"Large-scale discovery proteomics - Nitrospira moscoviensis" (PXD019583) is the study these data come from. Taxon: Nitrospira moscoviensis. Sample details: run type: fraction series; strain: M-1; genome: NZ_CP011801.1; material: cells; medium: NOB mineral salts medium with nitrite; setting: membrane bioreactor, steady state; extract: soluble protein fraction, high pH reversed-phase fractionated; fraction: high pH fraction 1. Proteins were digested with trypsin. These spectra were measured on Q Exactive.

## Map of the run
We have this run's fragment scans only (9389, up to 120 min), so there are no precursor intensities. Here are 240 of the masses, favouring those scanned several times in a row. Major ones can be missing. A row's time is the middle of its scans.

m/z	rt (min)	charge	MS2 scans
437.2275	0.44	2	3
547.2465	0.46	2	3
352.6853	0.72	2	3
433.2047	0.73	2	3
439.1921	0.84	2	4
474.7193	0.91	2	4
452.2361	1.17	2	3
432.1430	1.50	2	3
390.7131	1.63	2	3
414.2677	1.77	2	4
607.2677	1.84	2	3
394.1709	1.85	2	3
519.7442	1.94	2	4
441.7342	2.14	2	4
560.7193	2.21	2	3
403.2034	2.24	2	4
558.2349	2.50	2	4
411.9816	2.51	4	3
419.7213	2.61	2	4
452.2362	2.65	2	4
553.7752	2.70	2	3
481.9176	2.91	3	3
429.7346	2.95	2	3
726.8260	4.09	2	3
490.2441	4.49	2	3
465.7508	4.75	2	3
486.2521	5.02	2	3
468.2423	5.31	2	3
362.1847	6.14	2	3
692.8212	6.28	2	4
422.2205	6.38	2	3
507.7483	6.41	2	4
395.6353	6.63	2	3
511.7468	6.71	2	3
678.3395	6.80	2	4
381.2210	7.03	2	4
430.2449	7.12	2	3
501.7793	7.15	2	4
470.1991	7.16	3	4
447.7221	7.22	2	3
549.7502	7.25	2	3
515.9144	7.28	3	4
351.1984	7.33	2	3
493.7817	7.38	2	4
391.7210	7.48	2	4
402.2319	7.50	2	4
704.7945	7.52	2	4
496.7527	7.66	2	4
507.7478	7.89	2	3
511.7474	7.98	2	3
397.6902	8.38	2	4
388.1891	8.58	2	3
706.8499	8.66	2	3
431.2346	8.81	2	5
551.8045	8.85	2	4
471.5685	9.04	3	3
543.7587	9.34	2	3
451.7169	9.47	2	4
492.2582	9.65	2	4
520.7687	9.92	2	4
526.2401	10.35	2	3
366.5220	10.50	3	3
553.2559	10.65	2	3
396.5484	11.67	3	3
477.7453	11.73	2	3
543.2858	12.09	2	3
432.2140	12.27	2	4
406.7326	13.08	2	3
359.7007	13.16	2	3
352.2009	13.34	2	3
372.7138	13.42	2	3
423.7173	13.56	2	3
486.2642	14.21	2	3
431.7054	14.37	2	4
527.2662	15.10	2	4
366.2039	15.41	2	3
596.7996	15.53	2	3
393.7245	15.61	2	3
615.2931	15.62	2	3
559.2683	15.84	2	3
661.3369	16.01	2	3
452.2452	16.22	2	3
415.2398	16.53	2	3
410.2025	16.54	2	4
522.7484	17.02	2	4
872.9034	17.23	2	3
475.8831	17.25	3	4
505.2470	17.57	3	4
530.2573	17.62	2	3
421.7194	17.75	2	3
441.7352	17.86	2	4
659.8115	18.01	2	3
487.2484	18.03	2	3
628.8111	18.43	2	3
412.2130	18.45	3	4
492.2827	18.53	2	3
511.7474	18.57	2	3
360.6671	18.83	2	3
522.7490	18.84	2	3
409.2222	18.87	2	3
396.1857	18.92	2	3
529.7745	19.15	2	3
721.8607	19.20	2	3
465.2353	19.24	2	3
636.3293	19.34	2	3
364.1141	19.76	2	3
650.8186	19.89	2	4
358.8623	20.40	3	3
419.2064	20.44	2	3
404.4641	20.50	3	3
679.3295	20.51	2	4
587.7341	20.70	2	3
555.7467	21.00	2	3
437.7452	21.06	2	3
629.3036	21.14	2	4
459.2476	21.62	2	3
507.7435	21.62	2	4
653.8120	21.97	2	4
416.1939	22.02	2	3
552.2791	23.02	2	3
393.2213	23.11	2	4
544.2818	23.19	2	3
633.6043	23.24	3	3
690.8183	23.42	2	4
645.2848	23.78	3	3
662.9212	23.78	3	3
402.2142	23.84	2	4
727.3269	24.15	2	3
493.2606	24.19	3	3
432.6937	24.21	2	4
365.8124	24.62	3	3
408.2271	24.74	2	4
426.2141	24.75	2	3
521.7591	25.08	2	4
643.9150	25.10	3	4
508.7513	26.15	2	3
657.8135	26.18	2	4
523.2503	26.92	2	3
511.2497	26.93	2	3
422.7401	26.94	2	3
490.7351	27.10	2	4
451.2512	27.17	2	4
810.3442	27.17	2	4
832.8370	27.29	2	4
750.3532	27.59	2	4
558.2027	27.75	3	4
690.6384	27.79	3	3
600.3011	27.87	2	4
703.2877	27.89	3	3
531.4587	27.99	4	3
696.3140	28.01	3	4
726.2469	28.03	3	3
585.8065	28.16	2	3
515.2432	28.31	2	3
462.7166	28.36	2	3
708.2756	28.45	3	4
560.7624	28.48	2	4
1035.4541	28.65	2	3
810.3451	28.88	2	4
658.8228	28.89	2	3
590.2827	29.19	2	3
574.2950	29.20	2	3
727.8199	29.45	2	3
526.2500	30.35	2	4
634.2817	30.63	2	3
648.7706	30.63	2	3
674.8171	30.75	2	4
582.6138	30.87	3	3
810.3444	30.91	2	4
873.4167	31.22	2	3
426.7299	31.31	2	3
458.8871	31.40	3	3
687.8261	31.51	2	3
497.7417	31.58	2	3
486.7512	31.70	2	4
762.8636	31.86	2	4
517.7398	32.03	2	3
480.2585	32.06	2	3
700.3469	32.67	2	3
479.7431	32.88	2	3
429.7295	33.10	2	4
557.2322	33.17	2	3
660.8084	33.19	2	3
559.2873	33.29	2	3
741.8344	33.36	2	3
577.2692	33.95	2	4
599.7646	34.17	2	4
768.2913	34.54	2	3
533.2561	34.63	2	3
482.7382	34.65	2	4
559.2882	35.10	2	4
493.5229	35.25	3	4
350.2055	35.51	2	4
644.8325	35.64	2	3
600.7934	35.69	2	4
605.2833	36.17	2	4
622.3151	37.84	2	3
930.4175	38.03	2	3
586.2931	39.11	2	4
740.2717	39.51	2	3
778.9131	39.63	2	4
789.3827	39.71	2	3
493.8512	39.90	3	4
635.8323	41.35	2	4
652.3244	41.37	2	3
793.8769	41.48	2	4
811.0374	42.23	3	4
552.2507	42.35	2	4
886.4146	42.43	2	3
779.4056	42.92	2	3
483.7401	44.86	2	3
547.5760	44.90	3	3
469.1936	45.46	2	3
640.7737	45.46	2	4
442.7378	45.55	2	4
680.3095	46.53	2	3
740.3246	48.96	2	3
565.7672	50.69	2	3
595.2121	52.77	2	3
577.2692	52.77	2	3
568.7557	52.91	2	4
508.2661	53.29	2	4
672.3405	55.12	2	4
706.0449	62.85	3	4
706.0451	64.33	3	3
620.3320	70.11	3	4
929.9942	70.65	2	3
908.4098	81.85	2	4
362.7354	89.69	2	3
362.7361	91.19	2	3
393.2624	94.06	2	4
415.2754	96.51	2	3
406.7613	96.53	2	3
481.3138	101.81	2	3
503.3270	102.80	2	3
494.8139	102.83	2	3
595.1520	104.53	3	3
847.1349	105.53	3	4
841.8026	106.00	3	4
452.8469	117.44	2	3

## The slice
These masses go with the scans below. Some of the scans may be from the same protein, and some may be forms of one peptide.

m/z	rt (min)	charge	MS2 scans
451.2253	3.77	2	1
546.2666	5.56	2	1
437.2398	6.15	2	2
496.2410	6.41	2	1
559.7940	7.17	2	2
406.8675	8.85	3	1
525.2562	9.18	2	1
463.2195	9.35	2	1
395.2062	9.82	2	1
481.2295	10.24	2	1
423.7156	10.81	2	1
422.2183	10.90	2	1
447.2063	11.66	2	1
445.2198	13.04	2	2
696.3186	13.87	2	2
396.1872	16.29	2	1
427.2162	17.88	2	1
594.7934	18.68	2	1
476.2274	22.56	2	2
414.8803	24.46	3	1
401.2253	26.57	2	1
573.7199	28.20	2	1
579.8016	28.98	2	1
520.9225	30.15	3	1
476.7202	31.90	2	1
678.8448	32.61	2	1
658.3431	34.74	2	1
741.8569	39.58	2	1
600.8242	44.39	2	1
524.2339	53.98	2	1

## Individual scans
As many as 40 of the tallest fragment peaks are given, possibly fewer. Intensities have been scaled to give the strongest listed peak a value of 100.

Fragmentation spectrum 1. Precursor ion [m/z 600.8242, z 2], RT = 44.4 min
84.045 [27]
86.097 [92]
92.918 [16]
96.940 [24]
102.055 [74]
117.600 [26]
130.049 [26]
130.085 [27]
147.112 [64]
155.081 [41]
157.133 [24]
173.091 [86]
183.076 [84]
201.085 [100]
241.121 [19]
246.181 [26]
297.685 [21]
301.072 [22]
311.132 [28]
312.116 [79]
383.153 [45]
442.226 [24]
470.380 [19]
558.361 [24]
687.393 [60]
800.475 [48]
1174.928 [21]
Putative peptide: EAEAIEQAIVK - 99%
Peak assignments: 84.05 (immonium E-H2O) | 86.10 (immonium L/I) | 102.06 (a1) | 130.09 (y1-NH3) | 147.11 (y1) | 173.09 (a2) | 183.08 (b2-H2O) | 201.09 (b2) | 246.18 (y2) | 312.12 (b3-H2O) | 383.15 (b4-H2O) | 442.23 (int. AIEQ) | 558.36 (y5) | 687.39 (y6) | 800.48 (y7)

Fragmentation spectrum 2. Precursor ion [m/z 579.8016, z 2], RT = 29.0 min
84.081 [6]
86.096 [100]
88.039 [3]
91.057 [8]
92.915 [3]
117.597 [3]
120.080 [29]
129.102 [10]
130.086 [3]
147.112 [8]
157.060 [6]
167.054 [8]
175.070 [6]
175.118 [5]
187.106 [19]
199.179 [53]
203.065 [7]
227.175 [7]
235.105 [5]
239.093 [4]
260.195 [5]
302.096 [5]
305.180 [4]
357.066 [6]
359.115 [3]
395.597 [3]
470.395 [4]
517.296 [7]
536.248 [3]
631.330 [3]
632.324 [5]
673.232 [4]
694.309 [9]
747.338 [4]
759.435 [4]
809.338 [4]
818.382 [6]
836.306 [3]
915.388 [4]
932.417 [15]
Putative peptide: IINADDQELK - 99%
Peak assignments: 84.08 (immonium K-NH3) | 86.10 (immonium L/I) | 88.04 (immonium D) | 129.10 (y1-H2O) | 130.09 (y1-NH3) | 147.11 (y1) | 199.18 (a2) | 227.18 (b2) | 260.20 (y2) | 302.10 (int. ADD) | 359.12 (int. DDQ) | 517.30 (y4) | 632.32 (y5) | 747.34 (y6) | 818.38 (y7) | 915.39 (y8-NH3) | 932.42 (y8)

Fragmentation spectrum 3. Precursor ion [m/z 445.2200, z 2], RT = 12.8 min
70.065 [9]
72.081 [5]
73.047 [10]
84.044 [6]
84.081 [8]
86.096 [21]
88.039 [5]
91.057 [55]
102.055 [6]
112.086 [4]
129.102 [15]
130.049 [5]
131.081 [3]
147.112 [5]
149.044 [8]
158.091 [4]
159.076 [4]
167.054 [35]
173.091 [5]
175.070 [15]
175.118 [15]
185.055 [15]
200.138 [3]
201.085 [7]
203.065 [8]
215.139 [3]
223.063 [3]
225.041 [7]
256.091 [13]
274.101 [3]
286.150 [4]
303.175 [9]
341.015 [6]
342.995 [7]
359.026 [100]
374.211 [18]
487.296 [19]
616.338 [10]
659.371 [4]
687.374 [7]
Putative peptide: DSAELAGAR - 99%
Peak assignments: 84.04 (immonium E-H2O) | 86.10 (immonium L/I) | 88.04 (a1) | 102.06 (immonium E) | 112.09 (immonium R-NH3) | 158.09 (y1-NH3) | 175.07 (a2) | 175.12 (y1) | 185.06 (b2-H2O) | 203.07 (b2) | 256.09 (b3-H2O) | 274.10 (b3) | 286.15 (y3-NH3) | 303.18 (y3) | 374.21 (y4) | 487.30 (y5) | 616.34 (y6) | 687.37 (y7)

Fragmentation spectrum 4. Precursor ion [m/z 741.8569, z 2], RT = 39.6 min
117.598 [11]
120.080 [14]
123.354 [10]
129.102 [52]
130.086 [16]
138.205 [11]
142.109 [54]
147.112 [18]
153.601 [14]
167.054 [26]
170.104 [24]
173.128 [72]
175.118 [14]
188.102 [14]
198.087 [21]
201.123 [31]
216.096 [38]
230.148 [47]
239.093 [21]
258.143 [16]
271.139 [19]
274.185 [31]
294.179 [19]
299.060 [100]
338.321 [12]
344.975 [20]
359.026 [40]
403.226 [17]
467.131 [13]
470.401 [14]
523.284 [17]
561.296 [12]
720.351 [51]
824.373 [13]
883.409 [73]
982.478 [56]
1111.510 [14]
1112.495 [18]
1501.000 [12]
Putative peptide: GVNTEVYTTDEVR - 90%
Peak assignments: 129.10 (a2) | 175.12 (y1) | 271.14 (b3) | 274.19 (y2) | 403.23 (y3) | 720.35 (y6) | 883.41 (y7) | 982.48 (y8) | 1111.51 (y9)

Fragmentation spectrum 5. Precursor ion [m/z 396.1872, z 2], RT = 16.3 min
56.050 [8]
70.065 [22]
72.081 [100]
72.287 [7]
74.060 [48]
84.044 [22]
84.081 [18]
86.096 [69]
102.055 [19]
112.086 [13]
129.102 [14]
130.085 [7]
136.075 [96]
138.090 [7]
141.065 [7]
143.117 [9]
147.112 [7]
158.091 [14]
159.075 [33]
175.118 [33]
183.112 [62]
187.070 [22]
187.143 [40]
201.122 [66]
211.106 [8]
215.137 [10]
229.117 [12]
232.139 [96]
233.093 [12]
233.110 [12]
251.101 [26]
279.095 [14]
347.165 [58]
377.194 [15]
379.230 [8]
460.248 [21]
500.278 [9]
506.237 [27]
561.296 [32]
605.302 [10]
Putative peptide: DAVEAMR - 60%
Peak assignments: 72.08 (immonium V) | 84.04 (immonium E-H2O) | 102.06 (immonium E) | 112.09 (immonium R-NH3) | 158.09 (y1-NH3) | 159.08 (a2) | 175.12 (y1) | 187.07 (b2) | 377.19 (y3) | 506.24 (y4) | 605.30 (y5)

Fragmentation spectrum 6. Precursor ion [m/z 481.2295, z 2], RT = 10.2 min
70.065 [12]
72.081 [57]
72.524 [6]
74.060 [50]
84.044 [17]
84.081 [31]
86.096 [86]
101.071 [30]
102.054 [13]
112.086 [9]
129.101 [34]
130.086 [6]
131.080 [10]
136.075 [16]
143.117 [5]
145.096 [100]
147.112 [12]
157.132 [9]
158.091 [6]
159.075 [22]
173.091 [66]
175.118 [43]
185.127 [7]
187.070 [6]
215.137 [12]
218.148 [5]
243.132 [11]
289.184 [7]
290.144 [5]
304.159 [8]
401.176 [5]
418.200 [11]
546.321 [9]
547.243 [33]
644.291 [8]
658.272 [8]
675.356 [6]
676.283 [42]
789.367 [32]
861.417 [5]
Putative peptide: TALEEQDR - 99%
Peak assignments: 74.06 (a1) | 84.04 (immonium E-H2O) | 86.10 (immonium L/I) | 101.07 (immonium Q) | 102.05 (immonium E) | 112.09 (immonium R-NH3) | 145.10 (a2) | 157.13 (int. AL-CO) | 158.09 (y1-NH3) | 173.09 (b2) | 175.12 (y1) | 185.13 (int. AL) | 215.14 (int. LE-CO) | 243.13 (int. LE) | 290.14 (y2) | 401.18 (y3-NH3) | 418.20 (y3) | 547.24 (y4) | 658.27 (y5-H2O) | 676.28 (y5) | 789.37 (y6)

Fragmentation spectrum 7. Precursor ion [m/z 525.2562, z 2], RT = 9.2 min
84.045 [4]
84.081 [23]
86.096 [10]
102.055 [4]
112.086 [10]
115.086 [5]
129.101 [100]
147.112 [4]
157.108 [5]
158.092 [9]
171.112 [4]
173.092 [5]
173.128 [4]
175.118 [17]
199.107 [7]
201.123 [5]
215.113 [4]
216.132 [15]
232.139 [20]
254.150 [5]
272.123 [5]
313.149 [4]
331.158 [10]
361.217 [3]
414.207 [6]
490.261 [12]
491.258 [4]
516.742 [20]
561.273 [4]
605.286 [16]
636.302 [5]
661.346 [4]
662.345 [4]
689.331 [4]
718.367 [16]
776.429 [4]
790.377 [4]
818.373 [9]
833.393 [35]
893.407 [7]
Putative peptide: RGAEFQEGR - 99%
Peak assignments: 84.05 (immonium E-H2O) | 102.06 (immonium E) | 112.09 (immonium R-NH3) | 157.11 (y1-H2O) | 158.09 (y1-NH3) | 175.12 (y1) | 215.11 (y2-NH3) | 232.14 (y2) | 414.21 (b4) | 516.74 (parent-NH3^2+) | 561.27 (b5) | 636.30 (y5) | 689.33 (b6) | 790.38 (a7) | 818.37 (b7) | 893.41 (y8)

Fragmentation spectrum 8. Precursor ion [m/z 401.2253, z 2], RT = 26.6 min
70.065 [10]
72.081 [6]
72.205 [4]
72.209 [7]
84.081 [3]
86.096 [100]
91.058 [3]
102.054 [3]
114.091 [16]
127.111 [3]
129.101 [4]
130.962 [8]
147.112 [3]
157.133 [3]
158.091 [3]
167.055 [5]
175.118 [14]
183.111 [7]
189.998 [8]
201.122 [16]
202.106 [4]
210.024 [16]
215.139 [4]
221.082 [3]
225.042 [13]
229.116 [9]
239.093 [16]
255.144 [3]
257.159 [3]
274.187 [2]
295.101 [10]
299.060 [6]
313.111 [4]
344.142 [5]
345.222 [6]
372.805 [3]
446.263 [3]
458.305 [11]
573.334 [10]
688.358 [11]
Putative peptide: LDDLAVR - 99%
Peak assignments: 72.08 (immonium V) | 86.10 (immonium L/I) | 158.09 (y1-NH3) | 175.12 (y1) | 201.12 (a2) | 229.12 (b2) | 257.16 (y2-NH3) | 274.19 (y2) | 344.14 (b3) | 345.22 (y3) | 458.31 (y4) | 573.33 (y5) | 688.36 (y6)

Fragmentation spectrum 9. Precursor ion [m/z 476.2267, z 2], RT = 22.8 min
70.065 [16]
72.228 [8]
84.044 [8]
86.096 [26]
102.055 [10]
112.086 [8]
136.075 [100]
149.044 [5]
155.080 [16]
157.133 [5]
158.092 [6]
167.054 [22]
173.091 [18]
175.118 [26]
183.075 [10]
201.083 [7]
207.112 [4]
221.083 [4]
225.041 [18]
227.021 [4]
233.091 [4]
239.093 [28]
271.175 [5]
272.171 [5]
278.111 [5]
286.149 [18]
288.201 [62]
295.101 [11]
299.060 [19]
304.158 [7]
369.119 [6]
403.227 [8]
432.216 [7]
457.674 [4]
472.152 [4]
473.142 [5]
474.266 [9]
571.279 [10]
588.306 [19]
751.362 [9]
Putative peptide: EAYNADLR - 99%
Peak assignments: 84.04 (immonium E-H2O) | 86.10 (immonium L/I) | 102.06 (a1) | 112.09 (immonium R-NH3) | 136.08 (immonium Y) | 158.09 (y1-NH3) | 173.09 (a2) | 175.12 (y1) | 183.08 (b2-H2O) | 201.08 (b2) | 271.18 (y2-NH3) | 278.11 (int. YN) | 288.20 (y2) | 403.23 (y3) | 474.27 (y4) | 571.28 (y5-NH3) | 588.31 (y5) | 751.36 (y6)

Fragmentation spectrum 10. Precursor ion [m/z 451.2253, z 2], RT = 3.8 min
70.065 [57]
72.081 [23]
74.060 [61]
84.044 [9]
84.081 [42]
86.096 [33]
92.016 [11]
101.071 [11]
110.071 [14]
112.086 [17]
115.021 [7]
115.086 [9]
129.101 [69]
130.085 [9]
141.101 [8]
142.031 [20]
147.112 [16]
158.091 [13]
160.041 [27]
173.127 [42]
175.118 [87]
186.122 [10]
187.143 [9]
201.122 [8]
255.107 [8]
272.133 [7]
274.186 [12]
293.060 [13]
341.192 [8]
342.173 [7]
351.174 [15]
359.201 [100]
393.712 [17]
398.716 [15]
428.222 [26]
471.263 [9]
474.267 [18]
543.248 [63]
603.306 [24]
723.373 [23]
Putative peptide: DRGVDPSR - 98%
Peak assignments: 70.07 (immonium P) | 72.08 (immonium V) | 112.09 (immonium R-NH3) | 158.09 (y1-NH3) | 175.12 (y1) | 255.11 (b2-NH3) | 272.13 (b2) | 341.19 (y3-H2O) | 342.17 (y3-NH3) | 359.20 (y3) | 393.71 (y7^2+) | 428.22 (b4) | 543.25 (b5)

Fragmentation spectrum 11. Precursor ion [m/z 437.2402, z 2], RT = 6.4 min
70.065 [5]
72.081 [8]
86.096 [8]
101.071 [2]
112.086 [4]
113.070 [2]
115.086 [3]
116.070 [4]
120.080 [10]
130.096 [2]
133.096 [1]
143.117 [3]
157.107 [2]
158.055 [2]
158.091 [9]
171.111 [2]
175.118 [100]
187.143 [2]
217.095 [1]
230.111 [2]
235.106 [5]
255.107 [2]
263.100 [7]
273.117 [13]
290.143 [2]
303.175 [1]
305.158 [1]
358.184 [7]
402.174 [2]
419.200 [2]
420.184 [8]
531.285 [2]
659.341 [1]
Putative peptide: ITQVEQR - 95%
Peak assignments: 72.08 (immonium V) | 86.10 (immonium L/I) | 101.07 (immonium Q) | 112.09 (immonium R-NH3) | 157.11 (y1-H2O) | 158.09 (y1-NH3) | 175.12 (y1) | 187.14 (a2) | 230.11 (int. TQ) | 303.18 (y2) | 531.29 (y4) | 659.34 (y5)

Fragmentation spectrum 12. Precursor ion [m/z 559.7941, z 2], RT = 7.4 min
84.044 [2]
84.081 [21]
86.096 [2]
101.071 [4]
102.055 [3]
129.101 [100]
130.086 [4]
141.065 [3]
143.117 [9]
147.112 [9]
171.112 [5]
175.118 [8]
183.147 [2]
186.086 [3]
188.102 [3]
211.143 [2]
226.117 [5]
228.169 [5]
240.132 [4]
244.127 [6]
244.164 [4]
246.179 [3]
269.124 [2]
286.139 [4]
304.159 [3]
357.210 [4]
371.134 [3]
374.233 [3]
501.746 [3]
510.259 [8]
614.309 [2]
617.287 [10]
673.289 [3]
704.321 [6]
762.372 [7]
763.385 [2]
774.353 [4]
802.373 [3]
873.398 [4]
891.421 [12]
Putative peptide: VKEMQEQVK - 99%
Peak assignments: 84.04 (immonium E-H2O) | 84.08 (immonium K-NH3) | 101.07 (immonium Q) | 102.06 (immonium E) | 129.10 (y1-H2O) | 130.09 (y1-NH3) | 147.11 (y1) | 211.14 (b2-NH3) | 228.17 (b2) | 246.18 (y2) | 357.21 (b3) | 374.23 (y3) | 501.75 (y8-NH3^2+) | 510.26 (y8^2+) | 614.31 (y5-NH3) | 762.37 (y6) | 873.40 (b7) | 891.42 (y7)

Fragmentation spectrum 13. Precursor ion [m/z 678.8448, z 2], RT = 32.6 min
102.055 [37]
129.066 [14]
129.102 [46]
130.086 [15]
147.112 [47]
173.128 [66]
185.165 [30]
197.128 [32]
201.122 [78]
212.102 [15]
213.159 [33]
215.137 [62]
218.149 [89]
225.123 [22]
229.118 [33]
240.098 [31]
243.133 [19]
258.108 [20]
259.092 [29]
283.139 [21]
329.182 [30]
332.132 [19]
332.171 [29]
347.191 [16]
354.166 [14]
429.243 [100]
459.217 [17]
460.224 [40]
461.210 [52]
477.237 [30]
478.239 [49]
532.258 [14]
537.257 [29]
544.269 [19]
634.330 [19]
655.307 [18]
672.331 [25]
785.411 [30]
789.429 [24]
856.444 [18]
Putative peptide: ELEQAIQDPNAK via the M+1 peak - 90%
Peak assignments: 102.06 (a1) | 129.10 (y1-H2O) | 130.09 (y1-NH3) | 147.11 (y1) | 201.12 (y2-NH3) | 212.10 (int. PN) | 215.14 (a2) | 218.15 (y2) | 225.12 (b2-H2O) | 240.10 (int. EQ-H2O) | 243.13 (b2) | 258.11 (int. EQ) | 283.14 (int. PNA) | 354.17 (b3-H2O) | 429.24 (y4) | 544.27 (y5) | 655.31 (y6-NH3) | 672.33 (y6) | 785.41 (y7) | 856.44 (y8)

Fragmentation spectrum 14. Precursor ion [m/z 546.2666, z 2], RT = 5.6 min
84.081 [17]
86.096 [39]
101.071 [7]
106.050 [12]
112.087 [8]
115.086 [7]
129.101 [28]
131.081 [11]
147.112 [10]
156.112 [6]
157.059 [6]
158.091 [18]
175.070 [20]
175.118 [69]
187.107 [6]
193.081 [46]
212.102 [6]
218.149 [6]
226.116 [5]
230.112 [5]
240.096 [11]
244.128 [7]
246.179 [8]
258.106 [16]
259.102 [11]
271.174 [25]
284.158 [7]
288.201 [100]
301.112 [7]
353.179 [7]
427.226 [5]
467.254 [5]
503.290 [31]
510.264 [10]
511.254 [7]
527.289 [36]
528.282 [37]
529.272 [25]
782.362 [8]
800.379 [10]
Putative peptide: QGDKTAAAGVSS - 65%
Peak assignments: 84.08 (immonium K-NH3) | 101.07 (a1) | 106.05 (y1) | 158.09 (a2) | 175.07 (y2-H2O) | 193.08 (y2) | 301.11 (b3) | 800.38 (b9)

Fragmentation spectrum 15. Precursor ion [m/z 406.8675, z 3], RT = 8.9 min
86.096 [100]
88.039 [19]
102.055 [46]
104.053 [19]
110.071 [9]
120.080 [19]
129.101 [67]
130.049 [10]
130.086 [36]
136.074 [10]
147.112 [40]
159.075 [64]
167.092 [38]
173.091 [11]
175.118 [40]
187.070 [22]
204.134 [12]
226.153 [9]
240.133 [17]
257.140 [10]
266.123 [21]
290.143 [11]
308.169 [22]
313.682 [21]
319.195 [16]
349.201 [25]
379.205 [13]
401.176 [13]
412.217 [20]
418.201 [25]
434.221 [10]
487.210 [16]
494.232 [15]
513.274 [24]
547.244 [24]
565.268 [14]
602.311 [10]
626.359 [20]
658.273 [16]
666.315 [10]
Compared with scan 6, this peptide measures about 257.14 Da heavier. Shared peaks include that scan's y1, y2, y3 and y4.
Putative peptide: EKTALEEQDR - 90%
Peak assignments: 86.10 (immonium L/I) | 88.04 (immonium D) | 102.06 (a1) | 175.12 (y1) | 240.13 (b2-H2O) | 290.14 (y2) | 401.18 (y3-NH3) | 412.22 (b4-H2O) | 418.20 (y3) | 547.24 (y4) | 658.27 (y5-H2O)

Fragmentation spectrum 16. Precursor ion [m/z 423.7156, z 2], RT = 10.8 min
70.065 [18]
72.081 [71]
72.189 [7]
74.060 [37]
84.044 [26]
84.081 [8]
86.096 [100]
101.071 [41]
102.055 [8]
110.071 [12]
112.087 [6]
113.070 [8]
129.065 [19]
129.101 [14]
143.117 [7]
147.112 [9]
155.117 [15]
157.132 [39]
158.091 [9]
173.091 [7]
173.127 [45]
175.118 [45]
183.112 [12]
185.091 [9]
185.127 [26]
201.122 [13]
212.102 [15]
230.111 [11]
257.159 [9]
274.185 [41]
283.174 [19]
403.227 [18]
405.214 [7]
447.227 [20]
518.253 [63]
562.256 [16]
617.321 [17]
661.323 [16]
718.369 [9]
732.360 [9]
Putative peptide: GATVDEVR - 99%
Peak assignments: 72.08 (immonium V) | 74.06 (immonium T) | 84.04 (immonium E-H2O) | 101.07 (a2) | 102.06 (immonium E) | 112.09 (immonium R-NH3) | 129.07 (b2) | 158.09 (y1-NH3) | 173.09 (int. AT) | 173.13 (int. TV-CO) | 175.12 (y1) | 183.11 (int. TV-H2O) | 201.12 (int. TV) | 212.10 (b3-H2O) | 230.11 (b3) | 257.16 (y2-NH3) | 274.19 (y2) | 403.23 (y3) | 518.25 (y4) | 617.32 (y5) | 718.37 (y6)
Likely also present: LAVDNGTR, charge 2, m/z 423.22; its peaks: 185.13 (b2) | 447.23 (y4) | 562.26 (y5) | 661.32 (y6) | 732.36 (y7)

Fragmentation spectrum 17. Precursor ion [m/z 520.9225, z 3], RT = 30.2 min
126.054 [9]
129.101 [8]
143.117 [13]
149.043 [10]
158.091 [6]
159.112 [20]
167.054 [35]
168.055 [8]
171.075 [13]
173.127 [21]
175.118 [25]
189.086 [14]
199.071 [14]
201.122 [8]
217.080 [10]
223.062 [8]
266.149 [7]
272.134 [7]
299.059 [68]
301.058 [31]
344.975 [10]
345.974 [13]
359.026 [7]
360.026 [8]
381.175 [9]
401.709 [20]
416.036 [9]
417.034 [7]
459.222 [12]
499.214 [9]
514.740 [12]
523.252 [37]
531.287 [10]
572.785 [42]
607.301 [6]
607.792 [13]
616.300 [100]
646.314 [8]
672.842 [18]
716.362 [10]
Putative peptide: ESLSVQDRDEINR - 99%
Peak assignments: 158.09 (y1-NH3) | 173.13 (int. SL-CO) | 175.12 (y1) | 189.09 (a2) | 199.07 (b2-H2O) | 201.12 (int. SL) | 217.08 (b2) | 266.15 (y4^2+) | 272.13 (y2-NH3) | 401.71 (y6^2+) | 459.22 (y7^2+) | 514.74 (y8-NH3^2+) | 523.25 (y8^2+) | 531.29 (y4) | 572.79 (y9^2+) | 607.30 (y10-H2O^2+) | 607.79 (y10-NH3^2+) | 616.30 (y10^2+) | 646.31 (y5) | 672.84 (y11^2+) | 716.36 (y12^2+)

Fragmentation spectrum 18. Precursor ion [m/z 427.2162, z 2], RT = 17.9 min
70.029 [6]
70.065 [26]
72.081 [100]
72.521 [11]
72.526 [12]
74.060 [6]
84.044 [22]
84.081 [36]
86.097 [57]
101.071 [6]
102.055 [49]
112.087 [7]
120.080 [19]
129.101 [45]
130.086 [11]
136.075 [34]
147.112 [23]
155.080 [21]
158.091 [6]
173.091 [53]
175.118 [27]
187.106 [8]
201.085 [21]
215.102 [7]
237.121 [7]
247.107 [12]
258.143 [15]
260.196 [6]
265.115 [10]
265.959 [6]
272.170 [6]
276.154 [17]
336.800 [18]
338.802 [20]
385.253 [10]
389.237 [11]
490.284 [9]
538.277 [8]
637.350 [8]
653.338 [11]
Putative peptide: AEYTIEK - 99%
Peak assignments: 74.06 (immonium T) | 84.04 (immonium E-H2O) | 84.08 (immonium K-NH3) | 86.10 (immonium L/I) | 102.06 (immonium E) | 129.10 (y1-H2O) | 130.09 (y1-NH3) | 136.08 (immonium Y) | 147.11 (y1) | 173.09 (a2) | 201.09 (b2) | 258.14 (y2-H2O) | 276.15 (y2) | 389.24 (y3) | 490.28 (y4)

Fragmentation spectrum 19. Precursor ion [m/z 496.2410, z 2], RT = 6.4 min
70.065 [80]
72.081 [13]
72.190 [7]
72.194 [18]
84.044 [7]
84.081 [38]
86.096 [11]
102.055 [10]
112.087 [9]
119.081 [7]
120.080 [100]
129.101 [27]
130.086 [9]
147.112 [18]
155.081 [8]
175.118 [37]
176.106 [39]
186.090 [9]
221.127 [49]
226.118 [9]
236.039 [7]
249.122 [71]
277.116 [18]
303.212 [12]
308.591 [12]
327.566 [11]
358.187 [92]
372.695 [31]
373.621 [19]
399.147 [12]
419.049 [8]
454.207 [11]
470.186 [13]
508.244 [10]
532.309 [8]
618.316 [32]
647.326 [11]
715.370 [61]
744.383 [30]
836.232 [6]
Putative peptide: FEPGEEKR - 60%
Peak assignments: 70.07 (immonium P) | 84.04 (immonium E-H2O) | 84.08 (immonium K-NH3) | 102.06 (immonium E) | 112.09 (immonium R-NH3) | 120.08 (immonium F) | 155.08 (int. PG) | 175.12 (y1) | 249.12 (a2) | 277.12 (b2) | 303.21 (y2) | 358.19 (y6^2+) | 618.32 (y5) | 715.37 (y6)

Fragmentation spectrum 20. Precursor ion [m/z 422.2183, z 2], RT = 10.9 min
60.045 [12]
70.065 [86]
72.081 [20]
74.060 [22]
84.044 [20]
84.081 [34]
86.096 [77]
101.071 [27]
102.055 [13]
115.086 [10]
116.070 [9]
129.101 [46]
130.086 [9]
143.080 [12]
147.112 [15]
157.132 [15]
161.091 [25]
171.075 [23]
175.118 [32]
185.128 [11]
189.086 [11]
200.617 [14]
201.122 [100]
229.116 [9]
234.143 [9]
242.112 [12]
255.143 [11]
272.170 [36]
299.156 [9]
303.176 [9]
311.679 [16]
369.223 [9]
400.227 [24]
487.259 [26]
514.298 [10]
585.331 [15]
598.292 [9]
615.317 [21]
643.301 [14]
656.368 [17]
Putative peptide: DIQSPGAR - 95%
Peak assignments: 60.05 (immonium S) | 70.07 (immonium P) | 84.04 (immonium Q-NH3) | 86.10 (immonium L/I) | 101.07 (immonium Q) | 175.12 (y1) | 200.62 (y4^2+) | 201.12 (a2) | 229.12 (b2) | 242.11 (int. SPG) | 299.16 (y6-H2O^2+) | 303.18 (y3) | 400.23 (y4) | 487.26 (y5) | 598.29 (y6-NH3) | 615.32 (y6)

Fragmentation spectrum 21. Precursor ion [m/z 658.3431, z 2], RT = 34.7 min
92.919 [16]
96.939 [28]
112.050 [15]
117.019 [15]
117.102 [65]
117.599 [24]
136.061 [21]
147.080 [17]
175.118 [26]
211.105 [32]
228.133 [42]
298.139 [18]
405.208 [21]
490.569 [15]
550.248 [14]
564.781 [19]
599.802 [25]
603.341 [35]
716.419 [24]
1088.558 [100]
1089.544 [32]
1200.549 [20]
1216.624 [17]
Putative peptide: VQGGEEIVVTER - 99%
Peak assignments: 175.12 (y1) | 211.11 (b2-NH3) | 228.13 (b2) | 405.21 (y3) | 599.80 (y11-H2O^2+) | 603.34 (y5) | 716.42 (y6) | 1088.56 (y10) | 1216.62 (y11)

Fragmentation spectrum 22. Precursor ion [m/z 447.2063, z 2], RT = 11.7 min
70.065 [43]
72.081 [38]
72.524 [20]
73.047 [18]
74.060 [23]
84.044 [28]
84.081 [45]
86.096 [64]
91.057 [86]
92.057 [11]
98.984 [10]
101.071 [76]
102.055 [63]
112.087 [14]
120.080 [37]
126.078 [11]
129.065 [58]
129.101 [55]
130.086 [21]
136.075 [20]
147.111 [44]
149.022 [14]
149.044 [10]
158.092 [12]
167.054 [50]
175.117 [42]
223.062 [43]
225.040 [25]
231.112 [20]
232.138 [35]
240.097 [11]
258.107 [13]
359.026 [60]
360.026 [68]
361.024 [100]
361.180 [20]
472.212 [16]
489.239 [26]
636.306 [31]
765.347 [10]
Against scan 7, this peptide measures about 156.10 Da lighter. The peaks in common include that scan's y1, y2 and y5. Shifted by that mass: scan 7's b4 to 258.11 (b3 here).
Putative peptide: GAEFQEGR - 99%
Peak assignments: 84.04 (immonium E-H2O) | 101.07 (a2) | 102.06 (immonium E) | 112.09 (immonium R-NH3) | 120.08 (immonium F) | 129.07 (b2) | 158.09 (y1-NH3) | 175.12 (y1) | 232.14 (y2) | 240.10 (b3-H2O) | 258.11 (b3) | 361.18 (y3) | 472.21 (y4-NH3) | 489.24 (y4) | 636.31 (y5) | 765.35 (y6)

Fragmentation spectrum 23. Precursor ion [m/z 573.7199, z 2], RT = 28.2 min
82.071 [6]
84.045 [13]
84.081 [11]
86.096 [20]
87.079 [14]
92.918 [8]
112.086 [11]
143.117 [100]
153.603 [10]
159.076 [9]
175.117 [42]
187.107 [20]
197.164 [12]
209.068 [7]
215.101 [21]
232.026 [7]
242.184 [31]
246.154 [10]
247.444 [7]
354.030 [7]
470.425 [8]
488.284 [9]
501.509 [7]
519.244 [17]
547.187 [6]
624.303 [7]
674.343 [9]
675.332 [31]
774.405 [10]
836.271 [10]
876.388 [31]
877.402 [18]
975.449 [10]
Putative peptide: no peptide assigned

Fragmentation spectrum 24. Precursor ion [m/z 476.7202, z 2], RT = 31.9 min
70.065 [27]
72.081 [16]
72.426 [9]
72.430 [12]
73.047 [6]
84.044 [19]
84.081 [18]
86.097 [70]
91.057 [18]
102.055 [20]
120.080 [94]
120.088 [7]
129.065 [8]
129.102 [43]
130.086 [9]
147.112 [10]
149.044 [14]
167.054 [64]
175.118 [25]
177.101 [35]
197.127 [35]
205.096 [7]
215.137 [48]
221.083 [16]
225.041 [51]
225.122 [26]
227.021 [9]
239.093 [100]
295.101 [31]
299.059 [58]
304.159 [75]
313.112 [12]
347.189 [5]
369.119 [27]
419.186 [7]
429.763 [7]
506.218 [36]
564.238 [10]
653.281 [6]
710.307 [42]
Putative peptide: ELGFSDER - 99%
Peak assignments: 84.04 (immonium E-H2O) | 86.10 (immonium L/I) | 102.06 (a1) | 120.08 (immonium F) | 175.12 (y1) | 215.14 (a2) | 225.12 (b2-H2O) | 304.16 (y2) | 419.19 (y3) | 506.22 (y4) | 653.28 (y5) | 710.31 (y6)

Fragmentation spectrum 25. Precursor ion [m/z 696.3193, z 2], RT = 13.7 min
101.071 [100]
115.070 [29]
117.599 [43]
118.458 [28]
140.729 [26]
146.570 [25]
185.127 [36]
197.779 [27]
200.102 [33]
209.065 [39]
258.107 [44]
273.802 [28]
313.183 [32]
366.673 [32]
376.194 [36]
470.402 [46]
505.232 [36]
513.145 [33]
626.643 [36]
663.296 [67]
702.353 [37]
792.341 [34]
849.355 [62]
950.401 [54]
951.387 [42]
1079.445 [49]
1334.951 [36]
Putative peptide: LAQETGESAENSR - 99%
Peak assignments: 101.07 (immonium Q) | 185.13 (b2) | 313.18 (b3) | 376.19 (y3) | 505.23 (y4) | 663.30 (y6) | 792.34 (y7) | 849.36 (y8) | 950.40 (y9) | 1079.45 (y10)

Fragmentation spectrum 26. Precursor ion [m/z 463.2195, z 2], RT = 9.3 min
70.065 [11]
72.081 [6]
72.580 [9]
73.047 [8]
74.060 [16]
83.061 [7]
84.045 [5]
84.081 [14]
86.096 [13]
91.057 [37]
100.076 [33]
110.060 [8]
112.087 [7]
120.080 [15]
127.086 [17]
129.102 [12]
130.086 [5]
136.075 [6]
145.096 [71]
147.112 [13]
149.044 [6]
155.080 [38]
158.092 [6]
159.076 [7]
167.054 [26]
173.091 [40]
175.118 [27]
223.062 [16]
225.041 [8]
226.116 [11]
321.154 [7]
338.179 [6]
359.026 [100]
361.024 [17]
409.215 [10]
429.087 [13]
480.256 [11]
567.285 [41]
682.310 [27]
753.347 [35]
Putative peptide: ATADSAAYR - 99%
Peak assignments: 74.06 (immonium T) | 112.09 (immonium R-NH3) | 136.08 (immonium Y) | 145.10 (a2) | 155.08 (b2-H2O) | 158.09 (y1-NH3) | 159.08 (int. SA) | 173.09 (b2) | 175.12 (y1) | 226.12 (b3-H2O) | 321.15 (y2-NH3) | 338.18 (y2) | 409.22 (y3) | 480.26 (y4) | 567.29 (y5) | 682.31 (y6) | 753.35 (y7)

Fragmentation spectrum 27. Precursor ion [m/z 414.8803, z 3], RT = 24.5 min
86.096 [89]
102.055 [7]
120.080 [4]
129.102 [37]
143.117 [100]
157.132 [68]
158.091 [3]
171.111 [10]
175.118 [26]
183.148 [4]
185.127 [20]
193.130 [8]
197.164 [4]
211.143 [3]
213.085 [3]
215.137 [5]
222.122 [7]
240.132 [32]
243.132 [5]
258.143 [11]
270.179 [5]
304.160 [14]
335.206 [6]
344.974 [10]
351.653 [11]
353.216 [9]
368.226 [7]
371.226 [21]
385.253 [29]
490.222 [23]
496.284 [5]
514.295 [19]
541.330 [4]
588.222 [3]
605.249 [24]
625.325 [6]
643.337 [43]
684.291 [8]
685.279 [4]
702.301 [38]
Putative peptide: GIEKLPN(+0.98)GEER - 99%
Peak assignments: 86.10 (immonium L/I) | 102.06 (immonium E) | 143.12 (a2) | 158.09 (y1-NH3) | 171.11 (b2) | 175.12 (y1) | 183.15 (int. LP-CO) | 211.14 (int. LP) | 213.09 (int. PN(+0.98)) | 215.14 (int. IE-CO) | 240.13 (int. EK-H2O) | 243.13 (int. IE) | 258.14 (int. EK) | 304.16 (y2) | 351.65 (y6^2+) | 353.22 (int. IEK-H2O) | 371.23 (int. IEK) | 490.22 (y4) | 541.33 (b5) | 588.22 (y5-NH3) | 605.25 (y5) | 684.29 (y6-H2O) | 685.28 (y6-NH3) | 702.30 (y6)

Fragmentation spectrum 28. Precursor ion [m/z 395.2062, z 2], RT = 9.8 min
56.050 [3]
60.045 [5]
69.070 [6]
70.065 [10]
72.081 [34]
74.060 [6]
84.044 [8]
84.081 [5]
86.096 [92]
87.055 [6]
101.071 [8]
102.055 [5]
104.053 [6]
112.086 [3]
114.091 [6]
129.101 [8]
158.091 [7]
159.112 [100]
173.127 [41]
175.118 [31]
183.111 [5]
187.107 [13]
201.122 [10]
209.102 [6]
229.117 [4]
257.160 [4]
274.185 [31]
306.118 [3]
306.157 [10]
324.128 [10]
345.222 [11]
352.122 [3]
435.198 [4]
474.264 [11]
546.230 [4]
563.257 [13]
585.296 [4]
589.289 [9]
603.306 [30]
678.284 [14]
Putative peptide: SVEEAVR - 90%
Peak assignments: 60.05 (a1) | 72.08 (immonium V) | 84.04 (immonium E-H2O) | 102.06 (immonium E) | 112.09 (immonium R-NH3) | 158.09 (y1-NH3) | 159.11 (a2) | 175.12 (y1) | 187.11 (b2) | 201.12 (int. VE-CO) | 229.12 (int. VE) | 257.16 (y2-NH3) | 274.19 (y2) | 345.22 (y3) | 474.26 (y4) | 585.30 (y5-H2O) | 603.31 (y5)

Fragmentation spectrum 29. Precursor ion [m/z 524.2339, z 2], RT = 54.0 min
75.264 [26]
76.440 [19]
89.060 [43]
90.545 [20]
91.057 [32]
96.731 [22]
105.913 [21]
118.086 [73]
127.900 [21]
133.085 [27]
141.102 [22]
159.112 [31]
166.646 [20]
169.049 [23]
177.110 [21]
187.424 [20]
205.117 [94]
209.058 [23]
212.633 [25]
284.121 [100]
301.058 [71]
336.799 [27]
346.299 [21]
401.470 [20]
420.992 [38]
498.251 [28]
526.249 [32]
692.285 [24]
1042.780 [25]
Putative peptide: PADLEMGESV - 75%
Peak assignments: 118.09 (y1) | 141.10 (a2) | 205.12 (y2) | 284.12 (b3) | 526.25 (b5)

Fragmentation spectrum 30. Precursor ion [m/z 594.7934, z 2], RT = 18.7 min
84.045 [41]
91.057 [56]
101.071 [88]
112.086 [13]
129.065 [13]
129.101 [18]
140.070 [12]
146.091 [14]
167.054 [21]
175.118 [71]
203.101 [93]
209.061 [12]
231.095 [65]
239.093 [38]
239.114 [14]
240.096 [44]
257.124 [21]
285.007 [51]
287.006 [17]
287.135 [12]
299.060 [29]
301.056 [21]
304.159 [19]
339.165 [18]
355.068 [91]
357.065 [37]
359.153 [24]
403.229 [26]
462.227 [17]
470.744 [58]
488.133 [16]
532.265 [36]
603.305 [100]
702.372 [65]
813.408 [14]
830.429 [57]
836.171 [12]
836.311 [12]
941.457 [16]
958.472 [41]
Putative peptide: TEQQVAEVER - 99%
Peak assignments: 84.05 (immonium E-H2O) | 101.07 (immonium Q) | 112.09 (immonium R-NH3) | 175.12 (y1) | 203.10 (a2) | 231.10 (b2) | 257.12 (int. QQ) | 287.14 (y2-NH3) | 304.16 (y2) | 359.15 (b3) | 403.23 (y3) | 470.74 (y8-H2O^2+) | 532.27 (y4) | 603.31 (y5) | 702.37 (y6) | 813.41 (y7-NH3) | 830.43 (y7) | 941.46 (y8-NH3)

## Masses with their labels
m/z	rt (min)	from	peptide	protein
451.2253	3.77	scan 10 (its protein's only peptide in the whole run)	DRGVDPSR	Uncharacterized protein (A0A0K2GEC7) (rests on one peptide)
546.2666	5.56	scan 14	QGDKTAAAGVSS (uncertain)	Phosphate-starvation-inducible E (A0A0K2G7N3), if the peptide is right
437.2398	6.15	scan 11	ITQVEQR	mreB
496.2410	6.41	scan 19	FEPGEEKR (uncertain)	ureB, if the peptide is right
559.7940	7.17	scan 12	VKEMQEQVK	Uncharacterized protein (A0A0K2G8J3)
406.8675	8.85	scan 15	EKTALEEQDR	Uncharacterized protein (A0A0K2G8J3)
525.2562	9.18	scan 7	RGAEFQEGR	DUF5667 domain-containing protein (A0A0K2G948)
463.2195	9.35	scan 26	ATADSAAYR	Phosphate-starvation-inducible E (A0A0K2G7N3)
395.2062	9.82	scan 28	SVEEAVR	carB
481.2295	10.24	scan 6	TALEEQDR	Uncharacterized protein (A0A0K2G8J3)
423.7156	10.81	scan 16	GATVDEVR	DUF5667 domain-containing protein (A0A0K2G948)
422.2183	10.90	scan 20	DIQSPGAR	leuB
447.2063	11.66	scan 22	GAEFQEGR	DUF5667 domain-containing protein (A0A0K2G948)
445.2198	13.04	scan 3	DSAELAGAR	mreB
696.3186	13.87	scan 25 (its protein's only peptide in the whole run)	LAQETGESAENSR	DUF4142 domain-containing protein (A0A0K2GE46) (rests on one peptide)
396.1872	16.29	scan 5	DAVEAMR (uncertain)	atoC, if the peptide is right
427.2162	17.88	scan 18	AEYTIEK	histidine kinase (A0A0K2G7X2)
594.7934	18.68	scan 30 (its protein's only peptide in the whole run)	TEQQVAEVER	acrB (rests on one peptide)
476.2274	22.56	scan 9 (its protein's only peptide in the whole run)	EAYNADLR	Lipoprotein LPP20-like domain-containing protein (A0A0K2GFE9) (rests on one peptide)
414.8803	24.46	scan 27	GIEKLPN(+0.98)GEER	leuB
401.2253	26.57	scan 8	LDDLAVR	ureB
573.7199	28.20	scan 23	no label	-
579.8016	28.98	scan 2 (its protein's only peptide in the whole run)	IINADDQELK	Putative Outer membrane chaperone Skp (A0A0K2GG53) (rests on one peptide)
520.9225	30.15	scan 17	ESLSVQDRDEINR	DUF5667 domain-containing protein (A0A0K2G948)
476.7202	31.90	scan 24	ELGFSDER	carB
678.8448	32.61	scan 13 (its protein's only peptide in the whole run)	ELEQAIQDPNAK via the M+1 peak	Putative Outer membrane chaperone Skp (A0A0K2GG53) (rests on one peptide)
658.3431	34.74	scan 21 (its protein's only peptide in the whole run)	VQGGEEIVVTER	Antitoxin (A0A0K2GAH6) (rests on one peptide)
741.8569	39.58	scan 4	GVNTEVYTTDEVR	leuB
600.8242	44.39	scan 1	EAEAIEQAIVK	leuB
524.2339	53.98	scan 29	PADLEMGESV (uncertain)	Uncharacterized protein (A0A0K2G8J3), if the peptide is right

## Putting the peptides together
- Scans 1, 4, 20 and 27: 4 peptides of 3-isopropylmalate dehydrogenase (leuB, A0A0K2G8M7). These scans cover residues 147-170, 314-324 and 334-341 of its 357 residues.
- Scans 2 and 13: 2 peptides of Putative Outer membrane chaperone Skp (NITMOv2_3538, A0A0K2GG53). These scans cover residues 62-83 of its 179 residues.
- Scans 3 and 11: 2 peptides of Cell shape-determining protein MreB (mreB, A0A0K2G8L5). These scans cover residues 115-121 and 125-133 of its 349 residues.
- Scans 6, 12 and 15: 3 peptides of Uncharacterized protein (NITMOv2_0848, A0A0K2G8J3). These scans cover residues 125-133 and 142-151 of its 257 residues. Scan 29 may belong here too.
- Scans 7, 16, 17 and 22: 4 peptides of DUF5667 domain-containing protein (NITMOv2_1023, A0A0K2G948). These scans cover residues 27-39, 133-140 and 205-213 of its 298 residues.
- Scans 24 and 28: 2 peptides of Carbamoyl phosphate synthase large chain (carB, A0A0K2GFT3). These scans cover residues 504-511 and 707-713 of its 1084 residues.